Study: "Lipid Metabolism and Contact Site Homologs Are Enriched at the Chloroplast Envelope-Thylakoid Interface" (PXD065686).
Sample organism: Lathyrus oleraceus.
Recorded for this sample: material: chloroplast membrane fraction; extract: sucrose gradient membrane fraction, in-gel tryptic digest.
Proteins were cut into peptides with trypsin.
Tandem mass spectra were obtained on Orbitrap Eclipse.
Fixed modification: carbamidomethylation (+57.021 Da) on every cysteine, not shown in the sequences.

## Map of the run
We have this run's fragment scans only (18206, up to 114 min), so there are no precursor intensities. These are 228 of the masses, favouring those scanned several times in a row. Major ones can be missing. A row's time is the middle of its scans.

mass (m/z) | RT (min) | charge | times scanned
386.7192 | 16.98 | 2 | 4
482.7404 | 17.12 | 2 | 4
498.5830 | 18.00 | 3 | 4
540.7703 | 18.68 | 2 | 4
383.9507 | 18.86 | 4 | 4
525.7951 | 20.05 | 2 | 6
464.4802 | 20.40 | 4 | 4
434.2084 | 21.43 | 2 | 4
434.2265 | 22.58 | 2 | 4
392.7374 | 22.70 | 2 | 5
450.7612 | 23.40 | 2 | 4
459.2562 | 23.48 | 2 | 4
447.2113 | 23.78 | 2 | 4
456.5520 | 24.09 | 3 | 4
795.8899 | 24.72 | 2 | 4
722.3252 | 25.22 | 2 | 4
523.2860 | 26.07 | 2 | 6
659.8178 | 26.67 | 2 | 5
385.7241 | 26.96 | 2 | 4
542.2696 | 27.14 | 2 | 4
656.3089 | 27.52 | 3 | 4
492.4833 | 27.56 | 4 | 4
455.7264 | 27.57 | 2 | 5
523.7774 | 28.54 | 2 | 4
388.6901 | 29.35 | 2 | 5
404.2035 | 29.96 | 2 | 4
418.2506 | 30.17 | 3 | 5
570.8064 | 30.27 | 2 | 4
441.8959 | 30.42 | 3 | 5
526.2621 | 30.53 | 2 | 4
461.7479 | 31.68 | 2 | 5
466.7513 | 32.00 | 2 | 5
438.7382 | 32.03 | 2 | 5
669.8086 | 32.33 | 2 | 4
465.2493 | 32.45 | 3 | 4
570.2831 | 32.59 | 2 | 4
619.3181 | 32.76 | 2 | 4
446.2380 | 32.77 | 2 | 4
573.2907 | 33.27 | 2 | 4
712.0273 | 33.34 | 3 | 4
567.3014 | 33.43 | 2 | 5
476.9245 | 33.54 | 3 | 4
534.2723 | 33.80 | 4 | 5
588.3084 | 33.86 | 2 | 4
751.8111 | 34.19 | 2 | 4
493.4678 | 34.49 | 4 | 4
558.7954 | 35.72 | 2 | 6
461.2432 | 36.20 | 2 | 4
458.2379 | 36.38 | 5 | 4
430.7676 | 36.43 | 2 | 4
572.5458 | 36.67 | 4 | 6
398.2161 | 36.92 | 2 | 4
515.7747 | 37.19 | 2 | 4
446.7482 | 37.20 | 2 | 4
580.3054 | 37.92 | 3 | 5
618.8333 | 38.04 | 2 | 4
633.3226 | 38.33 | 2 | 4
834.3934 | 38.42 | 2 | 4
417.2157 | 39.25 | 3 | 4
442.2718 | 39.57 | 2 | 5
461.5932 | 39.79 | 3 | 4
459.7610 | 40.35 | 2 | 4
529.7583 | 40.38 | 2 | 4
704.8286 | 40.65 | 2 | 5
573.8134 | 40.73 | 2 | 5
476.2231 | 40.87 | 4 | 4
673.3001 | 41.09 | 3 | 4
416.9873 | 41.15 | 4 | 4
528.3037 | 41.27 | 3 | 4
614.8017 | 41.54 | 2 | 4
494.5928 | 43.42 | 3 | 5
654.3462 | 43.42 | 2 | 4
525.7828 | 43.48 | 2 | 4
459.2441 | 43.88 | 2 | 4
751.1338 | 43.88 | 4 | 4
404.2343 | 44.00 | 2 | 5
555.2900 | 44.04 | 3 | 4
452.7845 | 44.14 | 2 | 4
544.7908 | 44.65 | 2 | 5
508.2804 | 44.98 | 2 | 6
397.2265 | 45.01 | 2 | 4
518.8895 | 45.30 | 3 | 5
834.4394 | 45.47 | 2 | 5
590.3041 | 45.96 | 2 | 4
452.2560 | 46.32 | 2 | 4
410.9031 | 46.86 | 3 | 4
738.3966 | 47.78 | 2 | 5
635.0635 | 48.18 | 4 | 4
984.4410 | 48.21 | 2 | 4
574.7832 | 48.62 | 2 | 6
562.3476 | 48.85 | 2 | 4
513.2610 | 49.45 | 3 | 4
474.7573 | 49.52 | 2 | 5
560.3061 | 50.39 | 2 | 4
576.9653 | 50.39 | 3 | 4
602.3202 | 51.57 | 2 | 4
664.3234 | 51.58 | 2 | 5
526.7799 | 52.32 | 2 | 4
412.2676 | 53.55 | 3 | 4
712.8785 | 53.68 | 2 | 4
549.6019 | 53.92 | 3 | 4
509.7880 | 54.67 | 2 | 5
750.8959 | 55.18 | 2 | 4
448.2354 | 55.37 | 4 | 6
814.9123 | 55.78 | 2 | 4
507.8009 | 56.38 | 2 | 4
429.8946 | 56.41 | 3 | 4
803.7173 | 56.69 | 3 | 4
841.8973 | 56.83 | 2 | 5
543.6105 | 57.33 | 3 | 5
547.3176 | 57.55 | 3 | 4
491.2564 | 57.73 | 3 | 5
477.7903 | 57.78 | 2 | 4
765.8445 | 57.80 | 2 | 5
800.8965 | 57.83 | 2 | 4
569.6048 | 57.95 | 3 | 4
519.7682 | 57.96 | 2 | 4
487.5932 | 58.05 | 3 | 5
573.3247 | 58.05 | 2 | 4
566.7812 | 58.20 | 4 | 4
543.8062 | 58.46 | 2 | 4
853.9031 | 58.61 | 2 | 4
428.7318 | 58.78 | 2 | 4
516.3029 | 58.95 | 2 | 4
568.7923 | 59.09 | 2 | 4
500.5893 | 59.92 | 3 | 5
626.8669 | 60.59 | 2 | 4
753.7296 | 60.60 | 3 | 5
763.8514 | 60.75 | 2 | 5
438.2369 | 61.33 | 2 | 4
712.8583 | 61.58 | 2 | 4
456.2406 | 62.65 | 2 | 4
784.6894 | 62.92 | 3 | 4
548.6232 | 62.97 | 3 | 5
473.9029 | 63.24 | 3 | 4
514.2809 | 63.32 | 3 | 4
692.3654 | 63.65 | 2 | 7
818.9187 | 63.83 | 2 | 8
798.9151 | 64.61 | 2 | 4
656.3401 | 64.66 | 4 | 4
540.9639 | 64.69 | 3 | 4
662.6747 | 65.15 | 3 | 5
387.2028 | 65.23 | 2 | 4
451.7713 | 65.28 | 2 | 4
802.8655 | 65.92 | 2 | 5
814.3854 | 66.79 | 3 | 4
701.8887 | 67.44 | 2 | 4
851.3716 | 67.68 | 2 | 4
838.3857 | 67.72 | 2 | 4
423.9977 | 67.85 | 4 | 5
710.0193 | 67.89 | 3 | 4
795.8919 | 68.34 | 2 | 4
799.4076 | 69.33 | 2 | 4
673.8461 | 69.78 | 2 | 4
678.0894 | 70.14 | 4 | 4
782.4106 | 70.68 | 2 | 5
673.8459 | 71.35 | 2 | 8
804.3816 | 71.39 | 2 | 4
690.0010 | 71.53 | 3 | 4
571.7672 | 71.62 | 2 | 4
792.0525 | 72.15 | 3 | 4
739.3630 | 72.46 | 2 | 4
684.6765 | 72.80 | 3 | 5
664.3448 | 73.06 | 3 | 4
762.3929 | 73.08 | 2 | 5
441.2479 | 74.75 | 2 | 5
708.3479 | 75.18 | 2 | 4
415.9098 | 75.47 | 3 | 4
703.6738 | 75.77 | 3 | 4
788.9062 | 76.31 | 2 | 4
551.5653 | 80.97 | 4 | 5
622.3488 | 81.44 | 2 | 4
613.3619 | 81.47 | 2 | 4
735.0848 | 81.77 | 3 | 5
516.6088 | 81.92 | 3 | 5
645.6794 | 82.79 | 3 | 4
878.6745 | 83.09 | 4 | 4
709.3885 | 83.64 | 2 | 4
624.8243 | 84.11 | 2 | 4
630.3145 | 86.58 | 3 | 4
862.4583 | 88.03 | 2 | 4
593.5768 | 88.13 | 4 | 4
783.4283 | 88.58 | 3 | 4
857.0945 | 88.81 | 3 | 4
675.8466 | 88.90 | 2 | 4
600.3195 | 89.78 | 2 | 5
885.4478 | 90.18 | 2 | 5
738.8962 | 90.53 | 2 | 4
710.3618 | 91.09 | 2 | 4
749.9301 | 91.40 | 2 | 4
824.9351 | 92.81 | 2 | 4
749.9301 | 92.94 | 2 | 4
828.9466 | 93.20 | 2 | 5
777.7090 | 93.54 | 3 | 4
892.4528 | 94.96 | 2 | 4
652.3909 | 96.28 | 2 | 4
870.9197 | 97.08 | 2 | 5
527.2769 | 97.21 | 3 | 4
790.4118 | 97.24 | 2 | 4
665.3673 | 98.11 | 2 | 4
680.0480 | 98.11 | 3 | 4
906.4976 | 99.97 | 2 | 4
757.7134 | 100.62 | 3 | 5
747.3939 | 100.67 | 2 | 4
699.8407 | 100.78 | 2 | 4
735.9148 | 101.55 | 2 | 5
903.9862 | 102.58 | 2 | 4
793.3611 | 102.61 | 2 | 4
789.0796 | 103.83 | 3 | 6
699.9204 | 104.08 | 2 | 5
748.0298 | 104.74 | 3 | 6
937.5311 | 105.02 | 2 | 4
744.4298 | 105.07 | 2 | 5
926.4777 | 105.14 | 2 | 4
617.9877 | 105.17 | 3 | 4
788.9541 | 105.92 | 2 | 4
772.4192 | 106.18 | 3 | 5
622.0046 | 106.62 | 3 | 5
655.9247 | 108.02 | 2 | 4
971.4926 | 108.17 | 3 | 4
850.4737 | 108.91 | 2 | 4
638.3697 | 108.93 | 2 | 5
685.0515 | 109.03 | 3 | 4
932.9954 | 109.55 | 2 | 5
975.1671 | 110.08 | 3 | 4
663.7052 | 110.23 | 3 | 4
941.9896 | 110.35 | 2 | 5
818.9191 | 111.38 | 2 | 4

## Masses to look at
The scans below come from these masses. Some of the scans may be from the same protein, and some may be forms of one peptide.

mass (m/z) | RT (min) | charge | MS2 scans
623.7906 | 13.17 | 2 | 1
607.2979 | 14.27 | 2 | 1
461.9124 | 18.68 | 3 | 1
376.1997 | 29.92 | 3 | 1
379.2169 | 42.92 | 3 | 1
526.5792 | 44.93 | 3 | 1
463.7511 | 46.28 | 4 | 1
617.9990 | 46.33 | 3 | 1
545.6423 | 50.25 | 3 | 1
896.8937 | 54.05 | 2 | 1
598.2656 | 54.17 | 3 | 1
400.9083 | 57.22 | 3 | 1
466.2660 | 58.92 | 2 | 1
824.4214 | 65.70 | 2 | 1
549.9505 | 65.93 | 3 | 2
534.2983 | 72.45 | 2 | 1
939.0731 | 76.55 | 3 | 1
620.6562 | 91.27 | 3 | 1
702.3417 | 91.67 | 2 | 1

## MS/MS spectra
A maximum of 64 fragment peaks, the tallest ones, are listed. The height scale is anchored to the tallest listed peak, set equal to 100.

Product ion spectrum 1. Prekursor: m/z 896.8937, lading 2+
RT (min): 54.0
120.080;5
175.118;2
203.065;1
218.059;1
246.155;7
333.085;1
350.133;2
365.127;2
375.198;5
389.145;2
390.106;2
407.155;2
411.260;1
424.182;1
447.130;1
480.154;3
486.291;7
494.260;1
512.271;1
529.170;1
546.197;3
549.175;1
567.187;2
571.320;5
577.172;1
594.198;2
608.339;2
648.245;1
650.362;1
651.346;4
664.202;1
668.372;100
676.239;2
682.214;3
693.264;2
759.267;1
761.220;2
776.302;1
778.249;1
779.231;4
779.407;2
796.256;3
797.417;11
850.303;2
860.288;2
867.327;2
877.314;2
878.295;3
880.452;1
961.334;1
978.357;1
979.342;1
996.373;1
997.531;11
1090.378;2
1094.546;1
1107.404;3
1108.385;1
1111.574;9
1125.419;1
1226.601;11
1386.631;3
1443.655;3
Peak assignments: y1 = 175.118 | y2 = 246.155 | y3 = 375.198 | y5 = 571.320 | y6 = 668.372 | y7 = 797.417 | y9 = 997.531 | y10 = 1111.574 | y11 = 1226.601 | y12 = 1386.631 | y13 = 1443.655 | b2 = 203.065 | b3 = 350.133 | b4 = 407.155 | b5 = 567.187 | b6 = 682.214 | b7 = 796.256 | b9 = 996.373 | b10 = 1125.419 | y6-H2O = 650.362 | y6-NH3 = 651.346 | y7-H2O = 779.407 | y8-H2O = 880.452 | y10-NH3 = 1094.546 | b4-H2O = 389.145 | b5-H2O = 549.175 | b6-H2O = 664.202 | b7-H2O = 778.249 | b7-NH3 = 779.231 | b8-H2O = 877.314 | b8-NH3 = 878.295 | b9-H2O = 978.357 | b9-NH3 = 979.342 | b10-H2O = 1107.404 | b10-NH3 = 1108.385 | internal GC = 218.059 | internal GCD = 333.085 | internal FGC = 365.127 | internal CDN = 390.106 | internal GCDN = 447.130 | internal DFGC = 480.154 | internal PPVEA = 494.260 | immonium F = 120.080
Interpretation: SDFGCDNVTEPPVEAR
Posterior probability: 99%
From: Plastid transcriptionally active 6 (KIW84_052575, A0A9D5AFF5)

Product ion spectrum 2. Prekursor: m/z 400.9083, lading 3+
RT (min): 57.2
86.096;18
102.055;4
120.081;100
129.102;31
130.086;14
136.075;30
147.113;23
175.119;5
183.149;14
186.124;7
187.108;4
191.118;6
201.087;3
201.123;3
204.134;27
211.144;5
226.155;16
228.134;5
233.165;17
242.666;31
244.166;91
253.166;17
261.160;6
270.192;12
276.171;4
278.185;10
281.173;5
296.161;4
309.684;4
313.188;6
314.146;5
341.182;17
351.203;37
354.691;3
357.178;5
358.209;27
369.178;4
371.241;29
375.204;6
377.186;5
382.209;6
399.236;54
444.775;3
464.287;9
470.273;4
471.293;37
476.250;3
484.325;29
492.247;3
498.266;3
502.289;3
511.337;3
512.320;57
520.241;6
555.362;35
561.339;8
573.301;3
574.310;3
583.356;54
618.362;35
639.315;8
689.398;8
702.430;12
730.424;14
Peak assignments: y1 = 147.113 | y2 = 244.166 | y3 = 358.209 | y4 = 471.293 | y5 = 618.362 | y5^2 = 309.684 | y6 = 689.398 | b2 = 270.192 | b3 = 399.236 | b4 = 512.320 | b5 = 583.356 | b6 = 730.424 | y1-H2O = 129.102 | y1-NH3 = 130.086 | y2-H2O = 226.155 | y3-NH3 = 341.182 | b2-NH3 = 253.166 | b3-NH3 = 382.209 | b3-H2O^2 = 191.118 | b8-H2O^2 = 470.273 | a3 = 371.241 | a4 = 484.325 | a5 = 555.362 | a6 = 702.430 | internal LN = 228.134 | internal FL-CO = 233.165 | internal FL = 261.160 | internal FLN = 375.204 | immonium L/I = 86.096 | immonium E = 102.055 | immonium F = 120.081
Interpretation: IRELAFLNPK
Posterior probability: 99%
From: DNA gyrase subunit B (KIW84_032669, A0A9D4XYK5)

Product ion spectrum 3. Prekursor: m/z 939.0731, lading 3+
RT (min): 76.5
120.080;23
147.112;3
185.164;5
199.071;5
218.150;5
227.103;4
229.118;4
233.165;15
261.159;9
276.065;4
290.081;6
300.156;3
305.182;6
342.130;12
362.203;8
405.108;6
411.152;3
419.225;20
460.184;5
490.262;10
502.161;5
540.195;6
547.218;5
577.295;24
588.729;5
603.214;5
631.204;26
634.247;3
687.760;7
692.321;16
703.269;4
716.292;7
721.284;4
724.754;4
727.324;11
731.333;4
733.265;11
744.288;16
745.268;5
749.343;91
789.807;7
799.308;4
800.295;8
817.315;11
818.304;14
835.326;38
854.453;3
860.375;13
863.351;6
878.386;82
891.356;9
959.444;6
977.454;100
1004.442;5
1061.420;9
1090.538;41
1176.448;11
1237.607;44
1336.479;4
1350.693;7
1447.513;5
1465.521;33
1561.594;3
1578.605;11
Peak assignments: y1 = 147.112 | y2 = 218.150 | y3 = 305.182 | y4 = 362.203 | y5 = 419.225 | y6 = 490.262 | y7 = 577.295 | y8 = 692.321 | y9 = 749.343 | y10 = 878.386 | y11 = 977.454 | y12 = 1090.538 | y13 = 1237.607 | y14 = 1350.693 | b3 = 300.156 | b4 = 460.184 | b5 = 547.218 | b6 = 634.247 | b7 = 721.284 | b8 = 835.326 | b10 = 1061.420 | b11 = 1176.448 | b12 = 1336.479 | b13 = 1465.521 | b14 = 1578.605 | y9-H2O = 731.333 | y10-H2O = 860.375 | y11-H2O = 959.444 | b7-H2O = 703.269 | b8-H2O = 817.315 | b8-NH3 = 818.304 | b13-H2O = 1447.513 | internal PE = 227.103 | internal VE = 229.118 | internal IF-CO = 233.165 | internal IF = 261.159 | internal DC = 276.065 | internal CE = 290.081 | internal PED = 342.130 | internal EDC = 405.108 | internal PEDC = 502.161 | internal PEDCE = 631.204 | internal PEDCEI = 744.288 | immonium F = 120.080
Interpretation: LADCSSSNPEDCEIFIVEGDSAGGSAK
Posterior probability: 99%
From: DNA gyrase subunit B (KIW84_032669, A0A9D4XYK5)

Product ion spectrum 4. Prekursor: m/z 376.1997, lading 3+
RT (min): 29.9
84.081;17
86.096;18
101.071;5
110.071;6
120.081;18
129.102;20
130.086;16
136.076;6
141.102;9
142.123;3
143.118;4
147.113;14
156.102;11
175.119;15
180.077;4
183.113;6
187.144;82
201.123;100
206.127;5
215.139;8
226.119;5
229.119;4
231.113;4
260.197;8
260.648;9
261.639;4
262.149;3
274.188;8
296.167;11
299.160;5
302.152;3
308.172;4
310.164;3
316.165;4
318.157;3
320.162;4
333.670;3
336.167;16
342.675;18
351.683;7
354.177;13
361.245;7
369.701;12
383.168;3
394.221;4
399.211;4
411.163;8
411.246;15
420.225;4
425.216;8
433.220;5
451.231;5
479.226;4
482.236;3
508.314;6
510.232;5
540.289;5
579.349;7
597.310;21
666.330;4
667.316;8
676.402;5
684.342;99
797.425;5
Peak assignments: y1 = 175.119 | y2 = 274.188 | y3 = 411.246 | y3^2 = 206.127 | y4 = 540.289 | y5 = 597.310 | y5^2 = 299.160 | y6 = 684.342 | y6^2 = 342.675 | y7 = 797.425 | b2 = 229.119 | y3-NH3 = 394.221 | y4-H2O^2 = 261.639 | y6-H2O = 666.330 | y6-NH3 = 667.316 | y6-H2O^2 = 333.670 | a2 = 201.123 | internal IT-CO = 187.144 | internal IT = 215.139 | internal SGEH = 411.163 | immonium L/I = 86.096 | immonium H = 110.071
Interpretation: DITLSGEHVR
Posterior probability: 99%
From: DNA gyrase subunit B (KIW84_032669, A0A9D4XYK5)

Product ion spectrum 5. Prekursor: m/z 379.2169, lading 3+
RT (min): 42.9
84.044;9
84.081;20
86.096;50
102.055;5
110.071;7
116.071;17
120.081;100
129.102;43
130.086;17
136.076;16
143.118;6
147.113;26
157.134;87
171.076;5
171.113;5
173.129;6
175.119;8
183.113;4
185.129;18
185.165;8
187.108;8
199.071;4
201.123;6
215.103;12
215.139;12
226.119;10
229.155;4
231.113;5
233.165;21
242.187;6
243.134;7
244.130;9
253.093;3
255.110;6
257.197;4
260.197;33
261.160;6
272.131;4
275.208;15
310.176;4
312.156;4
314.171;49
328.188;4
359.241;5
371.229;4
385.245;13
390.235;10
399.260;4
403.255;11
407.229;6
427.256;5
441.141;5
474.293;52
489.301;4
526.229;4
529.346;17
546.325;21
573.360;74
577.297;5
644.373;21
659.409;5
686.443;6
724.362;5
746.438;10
Peak assignments: y1 = 147.113 | y2 = 275.208 | y3 = 390.235 | y4 = 489.301 | y5 = 546.325 | y6 = 659.409 | y7 = 746.438 | b2 = 261.160 | y1-H2O = 129.102 | y1-NH3 = 130.086 | y2-H2O = 257.197 | y3-NH3^2 = 187.108 | a2 = 233.165 | immonium E-H2O = 84.044 | immonium K-NH3 = 84.081 | immonium L/I = 86.096 | immonium E = 102.055 | immonium F = 120.081
Interpretation: FLESLGVDKK
Posterior probability: 99%
From: Transcription termination factor mterf5 (KIW84_014400, A0A9D5BMZ1)

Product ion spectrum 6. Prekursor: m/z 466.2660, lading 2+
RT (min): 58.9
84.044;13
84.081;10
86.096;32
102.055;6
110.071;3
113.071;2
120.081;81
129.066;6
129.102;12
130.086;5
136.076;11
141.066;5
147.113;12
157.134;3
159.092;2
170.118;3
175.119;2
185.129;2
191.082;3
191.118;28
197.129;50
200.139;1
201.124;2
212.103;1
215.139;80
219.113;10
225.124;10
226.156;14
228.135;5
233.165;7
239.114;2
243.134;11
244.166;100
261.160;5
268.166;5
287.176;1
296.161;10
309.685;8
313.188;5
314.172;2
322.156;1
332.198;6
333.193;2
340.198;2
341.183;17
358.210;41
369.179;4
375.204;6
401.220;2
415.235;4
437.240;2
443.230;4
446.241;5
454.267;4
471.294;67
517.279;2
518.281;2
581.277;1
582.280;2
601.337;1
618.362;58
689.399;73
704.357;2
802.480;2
Against scan 2, this peptide measures about 269.19 Da lighter. Shared peaks include scan 2's y1, y2, y3, y4, y5, y5^2 and y6. Shifted by that mass: scan 2's b4 to 243.134 (b2 here), b5 to 314.172 (b3 here).
Peak assignments: y1 = 147.113 | y2 = 244.166 | y3 = 358.210 | y4 = 471.294 | y5 = 618.362 | y5^2 = 309.685 | y6 = 689.399 | y7 = 802.480 | b2 = 243.134 | b3 = 314.172 | y1-H2O = 129.102 | y1-NH3 = 130.086 | y2-H2O = 226.156 | y3-H2O = 340.198 | y3-NH3 = 341.183 | y4-NH3 = 454.267 | y5-NH3 = 601.337 | b2-H2O = 225.124 | b3-H2O = 296.161 | b4-H2O = 443.230 | a1 = 102.055 | a2 = 215.139 | internal LA-CO = 157.134 | internal LA = 185.129 | internal AF-CO = 191.118 | internal LN-CO = 200.139 | internal NP = 212.103 | internal AF = 219.113 | internal LN = 228.135 | internal FL-CO = 233.165 | internal FL = 261.160 | internal LAF = 332.198 | internal FLN = 375.204 | internal AFLN = 446.241 | immonium E-H2O = 84.044 | immonium K-NH3 = 84.081 | immonium L/I = 86.096 | immonium F = 120.081
Interpretation: ELAFLNPK
Posterior probability: 99%
From: DNA gyrase subunit B (KIW84_032669, A0A9D4XYK5)

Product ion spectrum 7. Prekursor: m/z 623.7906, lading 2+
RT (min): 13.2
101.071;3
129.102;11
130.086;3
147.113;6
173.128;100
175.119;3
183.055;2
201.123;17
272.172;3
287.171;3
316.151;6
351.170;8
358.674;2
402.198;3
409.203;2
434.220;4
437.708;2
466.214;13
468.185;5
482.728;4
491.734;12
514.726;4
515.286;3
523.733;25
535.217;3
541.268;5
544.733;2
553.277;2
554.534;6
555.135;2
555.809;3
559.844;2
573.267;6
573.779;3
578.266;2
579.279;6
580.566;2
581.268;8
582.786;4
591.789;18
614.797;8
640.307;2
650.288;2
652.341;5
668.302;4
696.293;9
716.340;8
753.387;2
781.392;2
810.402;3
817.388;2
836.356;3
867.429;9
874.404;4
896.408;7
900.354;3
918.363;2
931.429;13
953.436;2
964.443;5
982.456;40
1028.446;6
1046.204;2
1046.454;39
Peak assignments: y1 = 147.113 | y3 = 351.170 | y5 = 579.279 | y6 = 716.340 | y6^2 = 358.674 | y7 = 817.388 | y7^2 = 409.203 | y8 = 874.404 | y8^2 = 437.708 | y9 = 931.429 | y9^2 = 466.214 | y10 = 1046.454 | y10^2 = 523.733 | y11^2 = 573.267 | b2 = 201.123 | b3 = 316.151 | b7 = 668.302 | b8 = 781.392 | b9 = 896.408 | b10 = 953.436 | y1-H2O = 129.102 | y1-NH3 = 130.086 | y3-CH4SO = 287.171 | y4-CH4SO = 402.198 | y5-CH4SO = 515.286 | y6-CH4SO = 652.341 | y9-CH4SO = 867.429 | y9-CH4SO^2 = 434.220 | y10-CH4SO = 982.456 | y10-H2O = 1028.446 | y10-CH4SO^2 = 491.734 | y10-H2O^2 = 514.726 | y11-CH4SO^2 = 541.268 | b7-H2O = 650.288 | a2 = 173.128 | a7 = 640.307 | a8 = 753.387 | parent-CH4SO^2 = 591.789
Interpretation: TVDGGTHIDGM(+15.99)K
Posterior probability: 99%
From: DNA gyrase subunit B (KIW84_032669, A0A9D4XYK5)

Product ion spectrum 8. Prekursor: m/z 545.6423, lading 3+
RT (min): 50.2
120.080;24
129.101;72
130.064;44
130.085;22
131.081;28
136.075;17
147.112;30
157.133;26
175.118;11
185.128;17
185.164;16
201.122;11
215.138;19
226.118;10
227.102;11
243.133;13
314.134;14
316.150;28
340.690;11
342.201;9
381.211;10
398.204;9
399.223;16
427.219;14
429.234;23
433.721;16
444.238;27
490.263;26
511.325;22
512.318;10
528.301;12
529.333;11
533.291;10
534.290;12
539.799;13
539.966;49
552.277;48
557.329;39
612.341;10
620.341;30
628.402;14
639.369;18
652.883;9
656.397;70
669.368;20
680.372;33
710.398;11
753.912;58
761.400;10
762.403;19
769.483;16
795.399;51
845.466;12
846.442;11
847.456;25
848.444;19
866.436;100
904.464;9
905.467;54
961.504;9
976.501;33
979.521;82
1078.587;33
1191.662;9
Peak assignments: y1 = 147.112 | y3 = 381.211 | y5 = 552.277 | y6 = 680.372 | y6^2 = 340.690 | y7 = 795.399 | y7^2 = 398.204 | y8 = 866.436 | y8^2 = 433.721 | y9 = 979.521 | y9^2 = 490.263 | y10 = 1078.587 | y10^2 = 539.799 | y11 = 1191.662 | y12^2 = 652.883 | y13^2 = 710.398 | y14^2 = 753.912 | b5 = 557.329 | b6 = 656.397 | b7 = 769.483 | y1-H2O = 129.101 | y1-NH3 = 130.085 | y9-H2O = 961.504 | b3-NH3 = 314.134 | b4-NH3 = 427.219 | b6-NH3 = 639.369 | a5 = 529.333 | a6 = 628.402 | parent-NH3^3 = 539.966 | internal IA-CO = 157.133 | internal IA = 185.128 | internal SDL = 316.150 | internal DLL = 342.201 | internal VIAD = 399.223 | internal SDLL = 429.234 | immonium F = 120.080
Interpretation: KSDLLVIADKGNSFK
Posterior probability: 99%
From: Plastid transcriptionally active 6 (KIW84_052575, A0A9D5AFF5)

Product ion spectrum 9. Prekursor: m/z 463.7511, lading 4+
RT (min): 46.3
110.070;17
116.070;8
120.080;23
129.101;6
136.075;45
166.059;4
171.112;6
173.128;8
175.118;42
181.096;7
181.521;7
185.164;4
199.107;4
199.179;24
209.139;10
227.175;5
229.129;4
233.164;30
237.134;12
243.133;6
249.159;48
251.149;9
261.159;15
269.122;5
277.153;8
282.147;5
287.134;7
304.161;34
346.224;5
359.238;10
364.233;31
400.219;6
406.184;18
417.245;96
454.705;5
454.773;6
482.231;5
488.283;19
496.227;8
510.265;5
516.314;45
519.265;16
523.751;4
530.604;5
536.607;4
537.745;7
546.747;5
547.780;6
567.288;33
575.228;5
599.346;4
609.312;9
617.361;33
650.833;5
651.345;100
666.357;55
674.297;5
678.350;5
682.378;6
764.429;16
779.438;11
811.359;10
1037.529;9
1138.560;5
Peak assignments: y1 = 175.118 | y2 = 304.161 | y3 = 417.245 | y4 = 516.314 | y5 = 617.361 | b2 = 227.175 | b3 = 364.233 | b9 = 1037.529 | b9^2 = 519.265 | y2-NH3 = 287.134 | y3-NH3 = 400.219 | y5-H2O = 599.346 | b3-H2O = 346.224 | b9-H2O^2 = 510.265 | b11-H2O^2 = 609.312 | a2 = 199.179 | immonium H = 110.070
Interpretation: IIHVSEKDDPTTVIER
Posterior probability: 99%
From: Plastid transcriptionally active 6 (KIW84_052575, A0A9D5AFF5)
Likely interfering peptide: YLYEIAR (2+), giving b2 = 277.153 | y3 = 359.238 | y4 = 488.283 | y5 = 651.345 | y6 = 764.429

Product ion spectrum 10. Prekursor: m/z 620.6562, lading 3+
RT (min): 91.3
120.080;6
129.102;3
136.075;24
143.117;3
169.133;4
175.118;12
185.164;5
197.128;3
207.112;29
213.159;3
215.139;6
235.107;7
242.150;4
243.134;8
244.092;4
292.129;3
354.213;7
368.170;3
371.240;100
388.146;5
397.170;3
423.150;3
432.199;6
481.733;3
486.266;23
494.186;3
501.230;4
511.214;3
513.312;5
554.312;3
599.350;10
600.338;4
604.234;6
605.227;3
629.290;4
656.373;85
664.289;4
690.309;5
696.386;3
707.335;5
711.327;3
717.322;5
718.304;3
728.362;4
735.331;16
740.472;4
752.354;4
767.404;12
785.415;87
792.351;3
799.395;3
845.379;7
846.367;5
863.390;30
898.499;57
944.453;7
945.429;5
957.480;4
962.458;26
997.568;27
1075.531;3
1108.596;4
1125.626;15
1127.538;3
Peak assignments: y1 = 175.118 | y3 = 371.240 | y4 = 486.266 | y5 = 599.350 | y6 = 656.373 | y7 = 785.415 | y8 = 898.499 | y9 = 997.568 | y10 = 1125.626 | b2 = 235.107 | b3 = 292.129 | b5 = 494.186 | b7 = 735.331 | b8 = 863.390 | b9 = 962.458 | b10 = 1075.531 | y3-NH3 = 354.213 | y7-H2O = 767.404 | y10-NH3 = 1108.596 | y10-H2O^2 = 554.312 | b6-H2O = 604.234 | b7-H2O = 717.322 | b7-NH3 = 718.304 | b8-H2O = 845.379 | b8-NH3 = 846.367 | b9-H2O = 944.453 | b9-NH3 = 945.429 | a2 = 207.112 | a7 = 707.335 | internal PV-CO = 169.133 | internal VL-CO = 185.164 | internal PV = 197.128 | internal VL = 213.159 | internal LE-CO = 215.139 | internal QI = 242.150 | internal LE = 243.134 | internal DQ = 244.092 | internal GSDQ = 388.146 | internal YGSD = 423.150 | immonium Y = 136.075
Interpretation: AYGSDQIQVLEGLDPVR
Posterior probability: 99%
From: DNA gyrase subunit B (KIW84_032669, A0A9D4XYK5)

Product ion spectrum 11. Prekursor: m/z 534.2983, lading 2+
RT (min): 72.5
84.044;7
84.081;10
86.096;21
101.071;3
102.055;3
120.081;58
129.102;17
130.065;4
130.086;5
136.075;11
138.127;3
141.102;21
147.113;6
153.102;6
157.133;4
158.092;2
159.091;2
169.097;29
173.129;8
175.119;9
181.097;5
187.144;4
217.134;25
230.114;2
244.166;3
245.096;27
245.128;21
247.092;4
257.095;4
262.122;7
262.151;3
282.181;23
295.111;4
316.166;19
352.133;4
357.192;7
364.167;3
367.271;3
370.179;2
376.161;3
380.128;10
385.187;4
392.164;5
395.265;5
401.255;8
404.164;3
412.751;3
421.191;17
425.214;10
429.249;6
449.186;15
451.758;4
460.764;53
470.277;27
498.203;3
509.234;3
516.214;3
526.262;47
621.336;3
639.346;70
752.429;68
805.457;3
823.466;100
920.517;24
Peak assignments: y1 = 175.119 | y2 = 262.151 | y3 = 425.214 | y4 = 526.262 | y5 = 639.346 | y6 = 752.429 | y7 = 823.466 | y8 = 920.517 | y8^2 = 460.764 | b2 = 245.128 | b3 = 316.166 | b4 = 429.249 | y1-NH3 = 158.092 | y4-NH3 = 509.234 | y5-H2O = 621.336 | y7-H2O = 805.457 | y8-H2O^2 = 451.758 | a2 = 217.134 | a4 = 401.255 | internal PA-CO = 141.102 | internal PA = 169.097 | internal PAL = 282.181 | internal PALL = 395.265 | immonium L/I = 86.096 | immonium F = 120.081 | immonium Y = 136.075
Interpretation: FPALLTYSR
Posterior probability: 99%
From: Transcription termination factor mterf5 (KIW84_014400, A0A9D5BMZ1)

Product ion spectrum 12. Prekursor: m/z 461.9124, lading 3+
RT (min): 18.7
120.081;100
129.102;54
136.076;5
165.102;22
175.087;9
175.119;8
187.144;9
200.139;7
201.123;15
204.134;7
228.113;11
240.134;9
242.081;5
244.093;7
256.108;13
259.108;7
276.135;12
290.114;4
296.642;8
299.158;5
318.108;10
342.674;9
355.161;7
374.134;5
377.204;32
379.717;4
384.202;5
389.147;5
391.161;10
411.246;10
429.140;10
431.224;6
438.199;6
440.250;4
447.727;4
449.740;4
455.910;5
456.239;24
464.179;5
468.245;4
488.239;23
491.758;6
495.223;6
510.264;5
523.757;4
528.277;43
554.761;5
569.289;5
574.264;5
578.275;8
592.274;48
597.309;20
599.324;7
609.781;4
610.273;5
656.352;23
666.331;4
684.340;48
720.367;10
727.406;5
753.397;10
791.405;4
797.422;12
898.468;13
Against scan 4, the neutral mass is about 257.14 Da heavier. Shared peaks include scan 4's y1, y3, y5, y5^2, y6, y6^2 and y7.
Peak assignments: y1 = 175.119 | y3 = 411.246 | y5 = 597.309 | y5^2 = 299.158 | y6 = 684.340 | y6^2 = 342.674 | y7 = 797.422 | y8 = 898.468 | y8^2 = 449.740 | y6-H2O = 666.331 | b2-H2O = 240.134 | b3-H2O = 355.161 | b4-H2O = 468.245 | b5-H2O = 569.289 | parent-H2O^3 = 455.910 | parent-NH3^3 = 456.239
Interpretation: EKDITLSGEHVR
Posterior probability: 99%
From: DNA gyrase subunit B (KIW84_032669, A0A9D4XYK5)

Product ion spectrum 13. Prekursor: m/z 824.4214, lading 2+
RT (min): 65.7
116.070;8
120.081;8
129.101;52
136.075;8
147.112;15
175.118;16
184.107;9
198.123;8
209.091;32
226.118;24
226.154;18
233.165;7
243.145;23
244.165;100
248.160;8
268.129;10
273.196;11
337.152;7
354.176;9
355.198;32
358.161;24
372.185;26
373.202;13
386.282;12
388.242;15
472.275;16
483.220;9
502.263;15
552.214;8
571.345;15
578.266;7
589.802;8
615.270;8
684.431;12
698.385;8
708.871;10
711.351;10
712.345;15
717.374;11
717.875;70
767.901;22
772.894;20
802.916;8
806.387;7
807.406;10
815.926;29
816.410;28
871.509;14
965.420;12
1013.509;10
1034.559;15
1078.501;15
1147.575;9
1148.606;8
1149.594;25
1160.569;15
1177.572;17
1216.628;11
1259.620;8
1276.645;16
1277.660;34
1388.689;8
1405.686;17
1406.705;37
Peak assignments: y1 = 147.112 | y2 = 244.165 | y3 = 373.202 | y4 = 472.275 | y5 = 571.345 | y6 = 684.431 | y9 = 1148.606 | y10 = 1276.645 | y11 = 1405.686 | b2 = 243.145 | b3 = 372.185 | b5 = 615.270 | y1-H2O = 129.101 | y2-H2O = 226.154 | y3-H2O = 355.198 | y10-NH3 = 1259.620 | y11-NH3 = 1388.689 | b2-NH3 = 226.118 | b3-H2O = 354.176 | b4-NH3 = 483.220 | immonium Y = 136.075
Interpretation: NKEQDYWLVVEPK
Posterior probability: 99%
From: Uncharacterized protein (KIW84_054176, A0A9D5AHZ8)

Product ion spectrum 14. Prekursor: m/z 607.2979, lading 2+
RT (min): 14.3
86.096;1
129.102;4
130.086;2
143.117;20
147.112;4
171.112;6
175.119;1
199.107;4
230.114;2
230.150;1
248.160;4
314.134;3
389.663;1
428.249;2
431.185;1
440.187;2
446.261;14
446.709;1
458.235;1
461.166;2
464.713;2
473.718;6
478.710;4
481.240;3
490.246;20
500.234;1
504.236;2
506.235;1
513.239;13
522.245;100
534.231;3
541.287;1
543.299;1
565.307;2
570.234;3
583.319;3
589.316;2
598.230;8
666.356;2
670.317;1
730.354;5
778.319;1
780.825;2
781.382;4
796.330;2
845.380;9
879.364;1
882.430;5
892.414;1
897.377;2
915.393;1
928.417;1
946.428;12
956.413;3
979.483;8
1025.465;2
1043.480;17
Peak assignments: y1 = 147.112 | y2 = 248.160 | y4 = 446.261 | y5 = 583.319 | y6 = 730.354 | y7 = 845.380 | y8 = 946.428 | y8^2 = 473.718 | y9 = 1043.480 | y9^2 = 522.245 | b2 = 171.112 | y1-H2O = 129.102 | y1-NH3 = 130.086 | y2-H2O = 230.150 | y4-H2O = 428.249 | y5-H2O = 565.307 | y6-CH4SO = 666.356 | y7-CH4SO = 781.382 | y8-CH4SO = 882.430 | y8-H2O = 928.417 | y8-H2O^2 = 464.713 | y9-CH4SO = 979.483 | y9-H2O = 1025.465 | y9-CH4SO^2 = 490.246 | y9-H2O^2 = 513.239 | a2 = 143.117 | internal PT = 199.107 | internal PTD = 314.134 | internal PTDM(+15.99) = 461.166 | internal PTDM(+15.99)H = 598.230 | immonium L/I = 86.096
Interpretation: GIPTDM(+15.99)HPTTK
Posterior probability: 99%
From: DNA gyrase subunit B (KIW84_032669, A0A9D4XYK5)

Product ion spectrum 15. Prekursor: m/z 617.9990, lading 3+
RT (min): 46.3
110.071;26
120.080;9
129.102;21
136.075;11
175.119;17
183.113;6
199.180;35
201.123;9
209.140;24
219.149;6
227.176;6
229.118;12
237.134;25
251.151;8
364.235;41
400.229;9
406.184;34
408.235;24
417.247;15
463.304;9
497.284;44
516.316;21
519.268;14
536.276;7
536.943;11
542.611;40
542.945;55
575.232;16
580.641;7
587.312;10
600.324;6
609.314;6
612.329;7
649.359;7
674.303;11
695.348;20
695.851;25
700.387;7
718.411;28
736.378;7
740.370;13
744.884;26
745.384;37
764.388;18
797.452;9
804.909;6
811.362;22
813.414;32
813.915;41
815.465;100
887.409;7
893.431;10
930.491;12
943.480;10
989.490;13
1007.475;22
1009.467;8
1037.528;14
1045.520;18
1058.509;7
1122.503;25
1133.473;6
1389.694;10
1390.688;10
Same neutral mass as scan 9, at another charge and at about the same time. Shared peaks include scan 9's b2, b3, b9, b9^2, y1, y3 and y4.
Peak assignments: y1 = 175.119 | y3 = 417.247 | y4 = 516.316 | y6 = 718.411 | y7 = 815.465 | y7^2 = 408.235 | y8 = 930.491 | y9 = 1045.520 | y10^2 = 587.312 | y12 = 1389.694 | y12^2 = 695.348 | y13^2 = 744.884 | y14^2 = 813.414 | y14^3 = 542.611 | b2 = 227.176 | b3 = 364.235 | b4 = 463.304 | b9 = 1037.528 | b9^2 = 519.268 | y7-H2O = 797.452 | b11-H2O^2 = 609.314 | a2 = 199.180 | parent-NH3^3 = 612.329 | internal TV-H2O = 183.113 | internal TV = 201.123 | internal HV-CO = 209.140 | internal HV = 237.134 | internal IH = 251.151 | immonium H = 110.071 | y14^3 13C = 542.945 | y12^2 13C = 695.851 | y13^2 13C = 745.384 | y14^2 13C = 813.915 | y12 13C = 1390.688
Interpretation: IIHVSEKDDPTTVIER
Posterior probability: 99%
From: Plastid transcriptionally active 6 (KIW84_052575, A0A9D5AFF5)

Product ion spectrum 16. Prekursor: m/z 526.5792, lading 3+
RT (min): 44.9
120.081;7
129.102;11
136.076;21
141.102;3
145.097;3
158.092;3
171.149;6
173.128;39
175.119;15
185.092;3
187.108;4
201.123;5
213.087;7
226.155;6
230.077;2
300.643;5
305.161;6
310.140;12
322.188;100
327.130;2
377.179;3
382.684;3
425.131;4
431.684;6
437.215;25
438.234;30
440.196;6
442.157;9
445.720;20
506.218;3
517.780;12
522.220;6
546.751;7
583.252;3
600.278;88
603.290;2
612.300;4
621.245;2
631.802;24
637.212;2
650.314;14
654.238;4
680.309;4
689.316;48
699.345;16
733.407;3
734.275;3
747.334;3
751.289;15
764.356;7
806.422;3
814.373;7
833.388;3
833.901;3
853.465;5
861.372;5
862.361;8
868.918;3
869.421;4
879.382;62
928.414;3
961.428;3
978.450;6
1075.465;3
Peak assignments: y1 = 175.119 | y2 = 322.188 | y3 = 437.215 | y4 = 600.278 | y4^2 = 300.643 | y5 = 699.345 | y6 = 814.373 | y7 = 928.414 | y8^2 = 522.220 | b2 = 226.155 | b4 = 438.234 | b6 = 650.314 | b7 = 764.356 | b7^2 = 382.684 | b8 = 879.382 | b8^2 = 440.196 | b9 = 978.450 | y1-NH3 = 158.092 | y2-NH3 = 305.161 | y4-NH3 = 583.252 | b7-NH3 = 747.334 | b8-H2O = 861.372 | b8-NH3 = 862.361 | b8-NH3^2 = 431.684 | b9-NH3 = 961.428 | internal PD-CO = 185.092 | internal PD = 213.087 | internal DN = 230.077 | internal PPD = 310.140 | internal PDN = 327.130 | internal DPDN = 442.157 | internal PDPDND = 654.238 | immonium F = 120.081 | immonium Y = 136.076
Interpretation: KPPDPDNDVYDFR
Posterior probability: 99%
From: Plastid transcriptionally active 6 (KIW84_052575, A0A9D5AFF5)

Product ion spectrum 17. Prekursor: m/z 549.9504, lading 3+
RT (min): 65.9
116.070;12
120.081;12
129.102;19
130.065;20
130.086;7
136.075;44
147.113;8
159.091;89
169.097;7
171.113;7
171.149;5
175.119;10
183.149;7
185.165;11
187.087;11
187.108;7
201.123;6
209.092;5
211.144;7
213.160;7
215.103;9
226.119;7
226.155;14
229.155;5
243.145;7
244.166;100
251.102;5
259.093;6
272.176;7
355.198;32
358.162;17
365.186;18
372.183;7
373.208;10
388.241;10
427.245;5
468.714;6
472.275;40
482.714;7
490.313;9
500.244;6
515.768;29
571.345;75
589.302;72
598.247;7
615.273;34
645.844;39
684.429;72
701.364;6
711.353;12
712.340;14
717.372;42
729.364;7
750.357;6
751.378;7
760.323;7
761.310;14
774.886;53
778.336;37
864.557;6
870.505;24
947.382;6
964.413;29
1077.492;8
The same neutral mass as scan 13, in a different charge state and at about the same time. Shared peaks include that scan's b2, b5, y1, y2, y3, y4, y5 and y6.
Peak assignments: y1 = 147.113 | y2 = 244.166 | y3 = 373.208 | y3^2 = 187.108 | y4 = 472.275 | y5 = 571.345 | y6 = 684.429 | y7 = 870.505 | b2 = 243.145 | b4 = 500.244 | b5 = 615.273 | b6 = 778.336 | b7 = 964.413 | b7^2 = 482.714 | b8 = 1077.492 | y1-H2O = 129.102 | y1-NH3 = 130.086 | y2-H2O = 226.155 | y3-H2O = 355.198 | y7-NH3^2 = 427.245 | b2-NH3 = 226.119 | b5-NH3 = 598.247 | b6-H2O = 760.323 | b6-NH3 = 761.310 | b7-NH3 = 947.382 | internal LV-CO = 185.165 | internal LV = 213.160 | immonium Y = 136.075 | immonium W = 159.091
Interpretation: NKEQDYWLVVEPK
Posterior probability: 99%
From: Uncharacterized protein (KIW84_054176, A0A9D5AHZ8)

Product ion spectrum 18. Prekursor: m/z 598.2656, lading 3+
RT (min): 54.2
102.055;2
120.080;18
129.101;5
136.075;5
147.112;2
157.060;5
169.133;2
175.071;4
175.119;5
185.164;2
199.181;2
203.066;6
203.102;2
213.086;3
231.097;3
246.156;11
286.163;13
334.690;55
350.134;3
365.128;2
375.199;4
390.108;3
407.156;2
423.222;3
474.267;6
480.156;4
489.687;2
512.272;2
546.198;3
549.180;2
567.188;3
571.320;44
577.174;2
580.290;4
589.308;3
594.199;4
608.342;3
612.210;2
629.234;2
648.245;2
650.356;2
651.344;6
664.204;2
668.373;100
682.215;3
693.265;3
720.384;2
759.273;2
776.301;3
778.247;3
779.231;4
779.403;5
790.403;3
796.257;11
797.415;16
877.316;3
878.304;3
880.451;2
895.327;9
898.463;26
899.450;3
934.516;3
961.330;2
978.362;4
The same neutral mass as scan 1, in a different charge state and at about the same time. The peaks in common include that scan's b6, b7, y1, y2, y3, y5, y6 and y7.
Peak assignments: y1 = 175.119 | y2 = 246.156 | y3 = 375.199 | y4 = 474.267 | y5 = 571.320 | y5^2 = 286.163 | y6 = 668.373 | y6^2 = 334.690 | y7 = 797.415 | y8 = 898.463 | b2 = 203.066 | b3 = 350.134 | b4 = 407.156 | b5 = 567.188 | b6 = 682.215 | b7 = 796.257 | b8 = 895.327 | y6-H2O = 650.356 | y6-NH3 = 651.344 | y7-H2O = 779.403 | y8-H2O = 880.451 | b5-H2O = 549.180 | b6-H2O = 664.204 | b7-H2O = 778.247 | b7-NH3 = 779.231 | b8-H2O = 877.316 | b8-NH3 = 878.304 | b9-H2O = 978.362 | a2 = 175.071 | internal TE-CO = 203.102 | internal TE-H2O = 213.086 | internal TE = 231.097 | internal FGC = 365.128 | internal CDN = 390.108 | internal EPPV = 423.222 | internal DFGC = 480.156 | immonium E = 102.055 | immonium F = 120.080
Interpretation: SDFGCDNVTEPPVEAR
Posterior probability: 99%
From: Plastid transcriptionally active 6 (KIW84_052575, A0A9D5AFF5)

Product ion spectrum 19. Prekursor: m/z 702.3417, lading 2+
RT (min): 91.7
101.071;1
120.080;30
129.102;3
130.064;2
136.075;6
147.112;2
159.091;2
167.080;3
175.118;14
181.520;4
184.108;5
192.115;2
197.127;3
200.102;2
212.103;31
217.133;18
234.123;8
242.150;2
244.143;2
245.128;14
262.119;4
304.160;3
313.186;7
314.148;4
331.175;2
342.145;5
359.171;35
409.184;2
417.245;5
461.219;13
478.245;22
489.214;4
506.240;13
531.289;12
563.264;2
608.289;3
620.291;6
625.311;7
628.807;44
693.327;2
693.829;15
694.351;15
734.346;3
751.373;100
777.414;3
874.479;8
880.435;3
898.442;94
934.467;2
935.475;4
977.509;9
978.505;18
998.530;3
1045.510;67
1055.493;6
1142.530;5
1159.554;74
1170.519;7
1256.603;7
Peak assignments: y1 = 175.118 | y2 = 304.160 | y3 = 417.245 | y4 = 531.289 | y5 = 694.351 | y6 = 751.373 | y7 = 898.442 | y8 = 1045.510 | y9 = 1159.554 | y10 = 1256.603 | y10^2 = 628.807 | b2 = 245.128 | b3 = 359.171 | b4 = 506.240 | y6-NH3 = 734.346 | y7-H2O = 880.435 | y9-NH3 = 1142.530 | y10-NH3^2 = 620.291 | b3-NH3 = 342.145 | b4-NH3 = 489.214 | a2 = 217.133 | a3 = 331.175 | a4 = 478.245 | parent-NH3^2 = 693.829 | internal PN-CO = 184.108 | internal PN = 212.103 | internal NF-CO = 234.123 | internal NF = 262.119 | internal NFF = 409.184 | internal PNFFG = 563.264 | immonium F = 120.080 | immonium Y = 136.075
Interpretation: FPNFFGYNLER
Posterior probability: 99%
From: Transcription termination factor mterf5 (KIW84_014400, A0A9D5BMZ1)

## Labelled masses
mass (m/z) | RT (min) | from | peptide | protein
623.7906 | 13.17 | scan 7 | TVDGGTHIDGM(+15.99)K | DNA gyrase subunit B (A0A9D4XYK5)
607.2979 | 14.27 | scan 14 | GIPTDM(+15.99)HPTTK | DNA gyrase subunit B (A0A9D4XYK5)
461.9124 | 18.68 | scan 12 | EKDITLSGEHVR | DNA gyrase subunit B (A0A9D4XYK5)
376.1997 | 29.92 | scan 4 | DITLSGEHVR | DNA gyrase subunit B (A0A9D4XYK5)
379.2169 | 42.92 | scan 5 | FLESLGVDKK | Transcription termination factor mterf5 (A0A9D5BMZ1)
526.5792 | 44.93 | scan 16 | KPPDPDNDVYDFR | Plastid transcriptionally active 6 (A0A9D5AFF5)
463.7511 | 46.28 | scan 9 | IIHVSEKDDPTTVIER | Plastid transcriptionally active 6 (A0A9D5AFF5)
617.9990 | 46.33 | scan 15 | IIHVSEKDDPTTVIER | Plastid transcriptionally active 6 (A0A9D5AFF5)
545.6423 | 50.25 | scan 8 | KSDLLVIADKGNSFK | Plastid transcriptionally active 6 (A0A9D5AFF5)
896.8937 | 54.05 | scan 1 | SDFGCDNVTEPPVEAR | Plastid transcriptionally active 6 (A0A9D5AFF5)
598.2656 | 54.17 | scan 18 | SDFGCDNVTEPPVEAR | Plastid transcriptionally active 6 (A0A9D5AFF5)
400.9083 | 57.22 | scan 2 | IRELAFLNPK | DNA gyrase subunit B (A0A9D4XYK5)
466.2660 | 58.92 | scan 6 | ELAFLNPK | DNA gyrase subunit B (A0A9D4XYK5)
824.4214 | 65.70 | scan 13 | NKEQDYWLVVEPK | Uncharacterized protein (A0A9D5AHZ8)
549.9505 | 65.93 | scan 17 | NKEQDYWLVVEPK | Uncharacterized protein (A0A9D5AHZ8)
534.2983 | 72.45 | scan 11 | FPALLTYSR | Transcription termination factor mterf5 (A0A9D5BMZ1)
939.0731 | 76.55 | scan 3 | LADCSSSNPEDCEIFIVEGDSAGGSAK | DNA gyrase subunit B (A0A9D4XYK5)
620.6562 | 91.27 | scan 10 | AYGSDQIQVLEGLDPVR | DNA gyrase subunit B (A0A9D4XYK5)
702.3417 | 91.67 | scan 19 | FPNFFGYNLER | Transcription termination factor mterf5 (A0A9D5BMZ1)

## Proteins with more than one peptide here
- Scans 1, 8, 9, 15, 16 and 18: 4 peptides of Plastid transcriptionally active 6 (KIW84_052575, A0A9D5AFF5). These scans cover residues 141-153, 184-199 and 264-294 of its 320 residues.
- Scans 2, 3, 4, 6, 7, 10, 12 and 14: 8 peptides of DNA gyrase subunit B (KIW84_032669, A0A9D4XYK5). These scans cover residues 91-107, 163-173, 283-292, 371-382, 401-412 and 503-529 of its 733 residues.
- Scans 5, 11 and 19: 3 peptides of Transcription termination factor mterf5 (KIW84_014400, A0A9D5BMZ1). These scans cover residues 288-297, 306-314 and 442-452 of its 495 residues.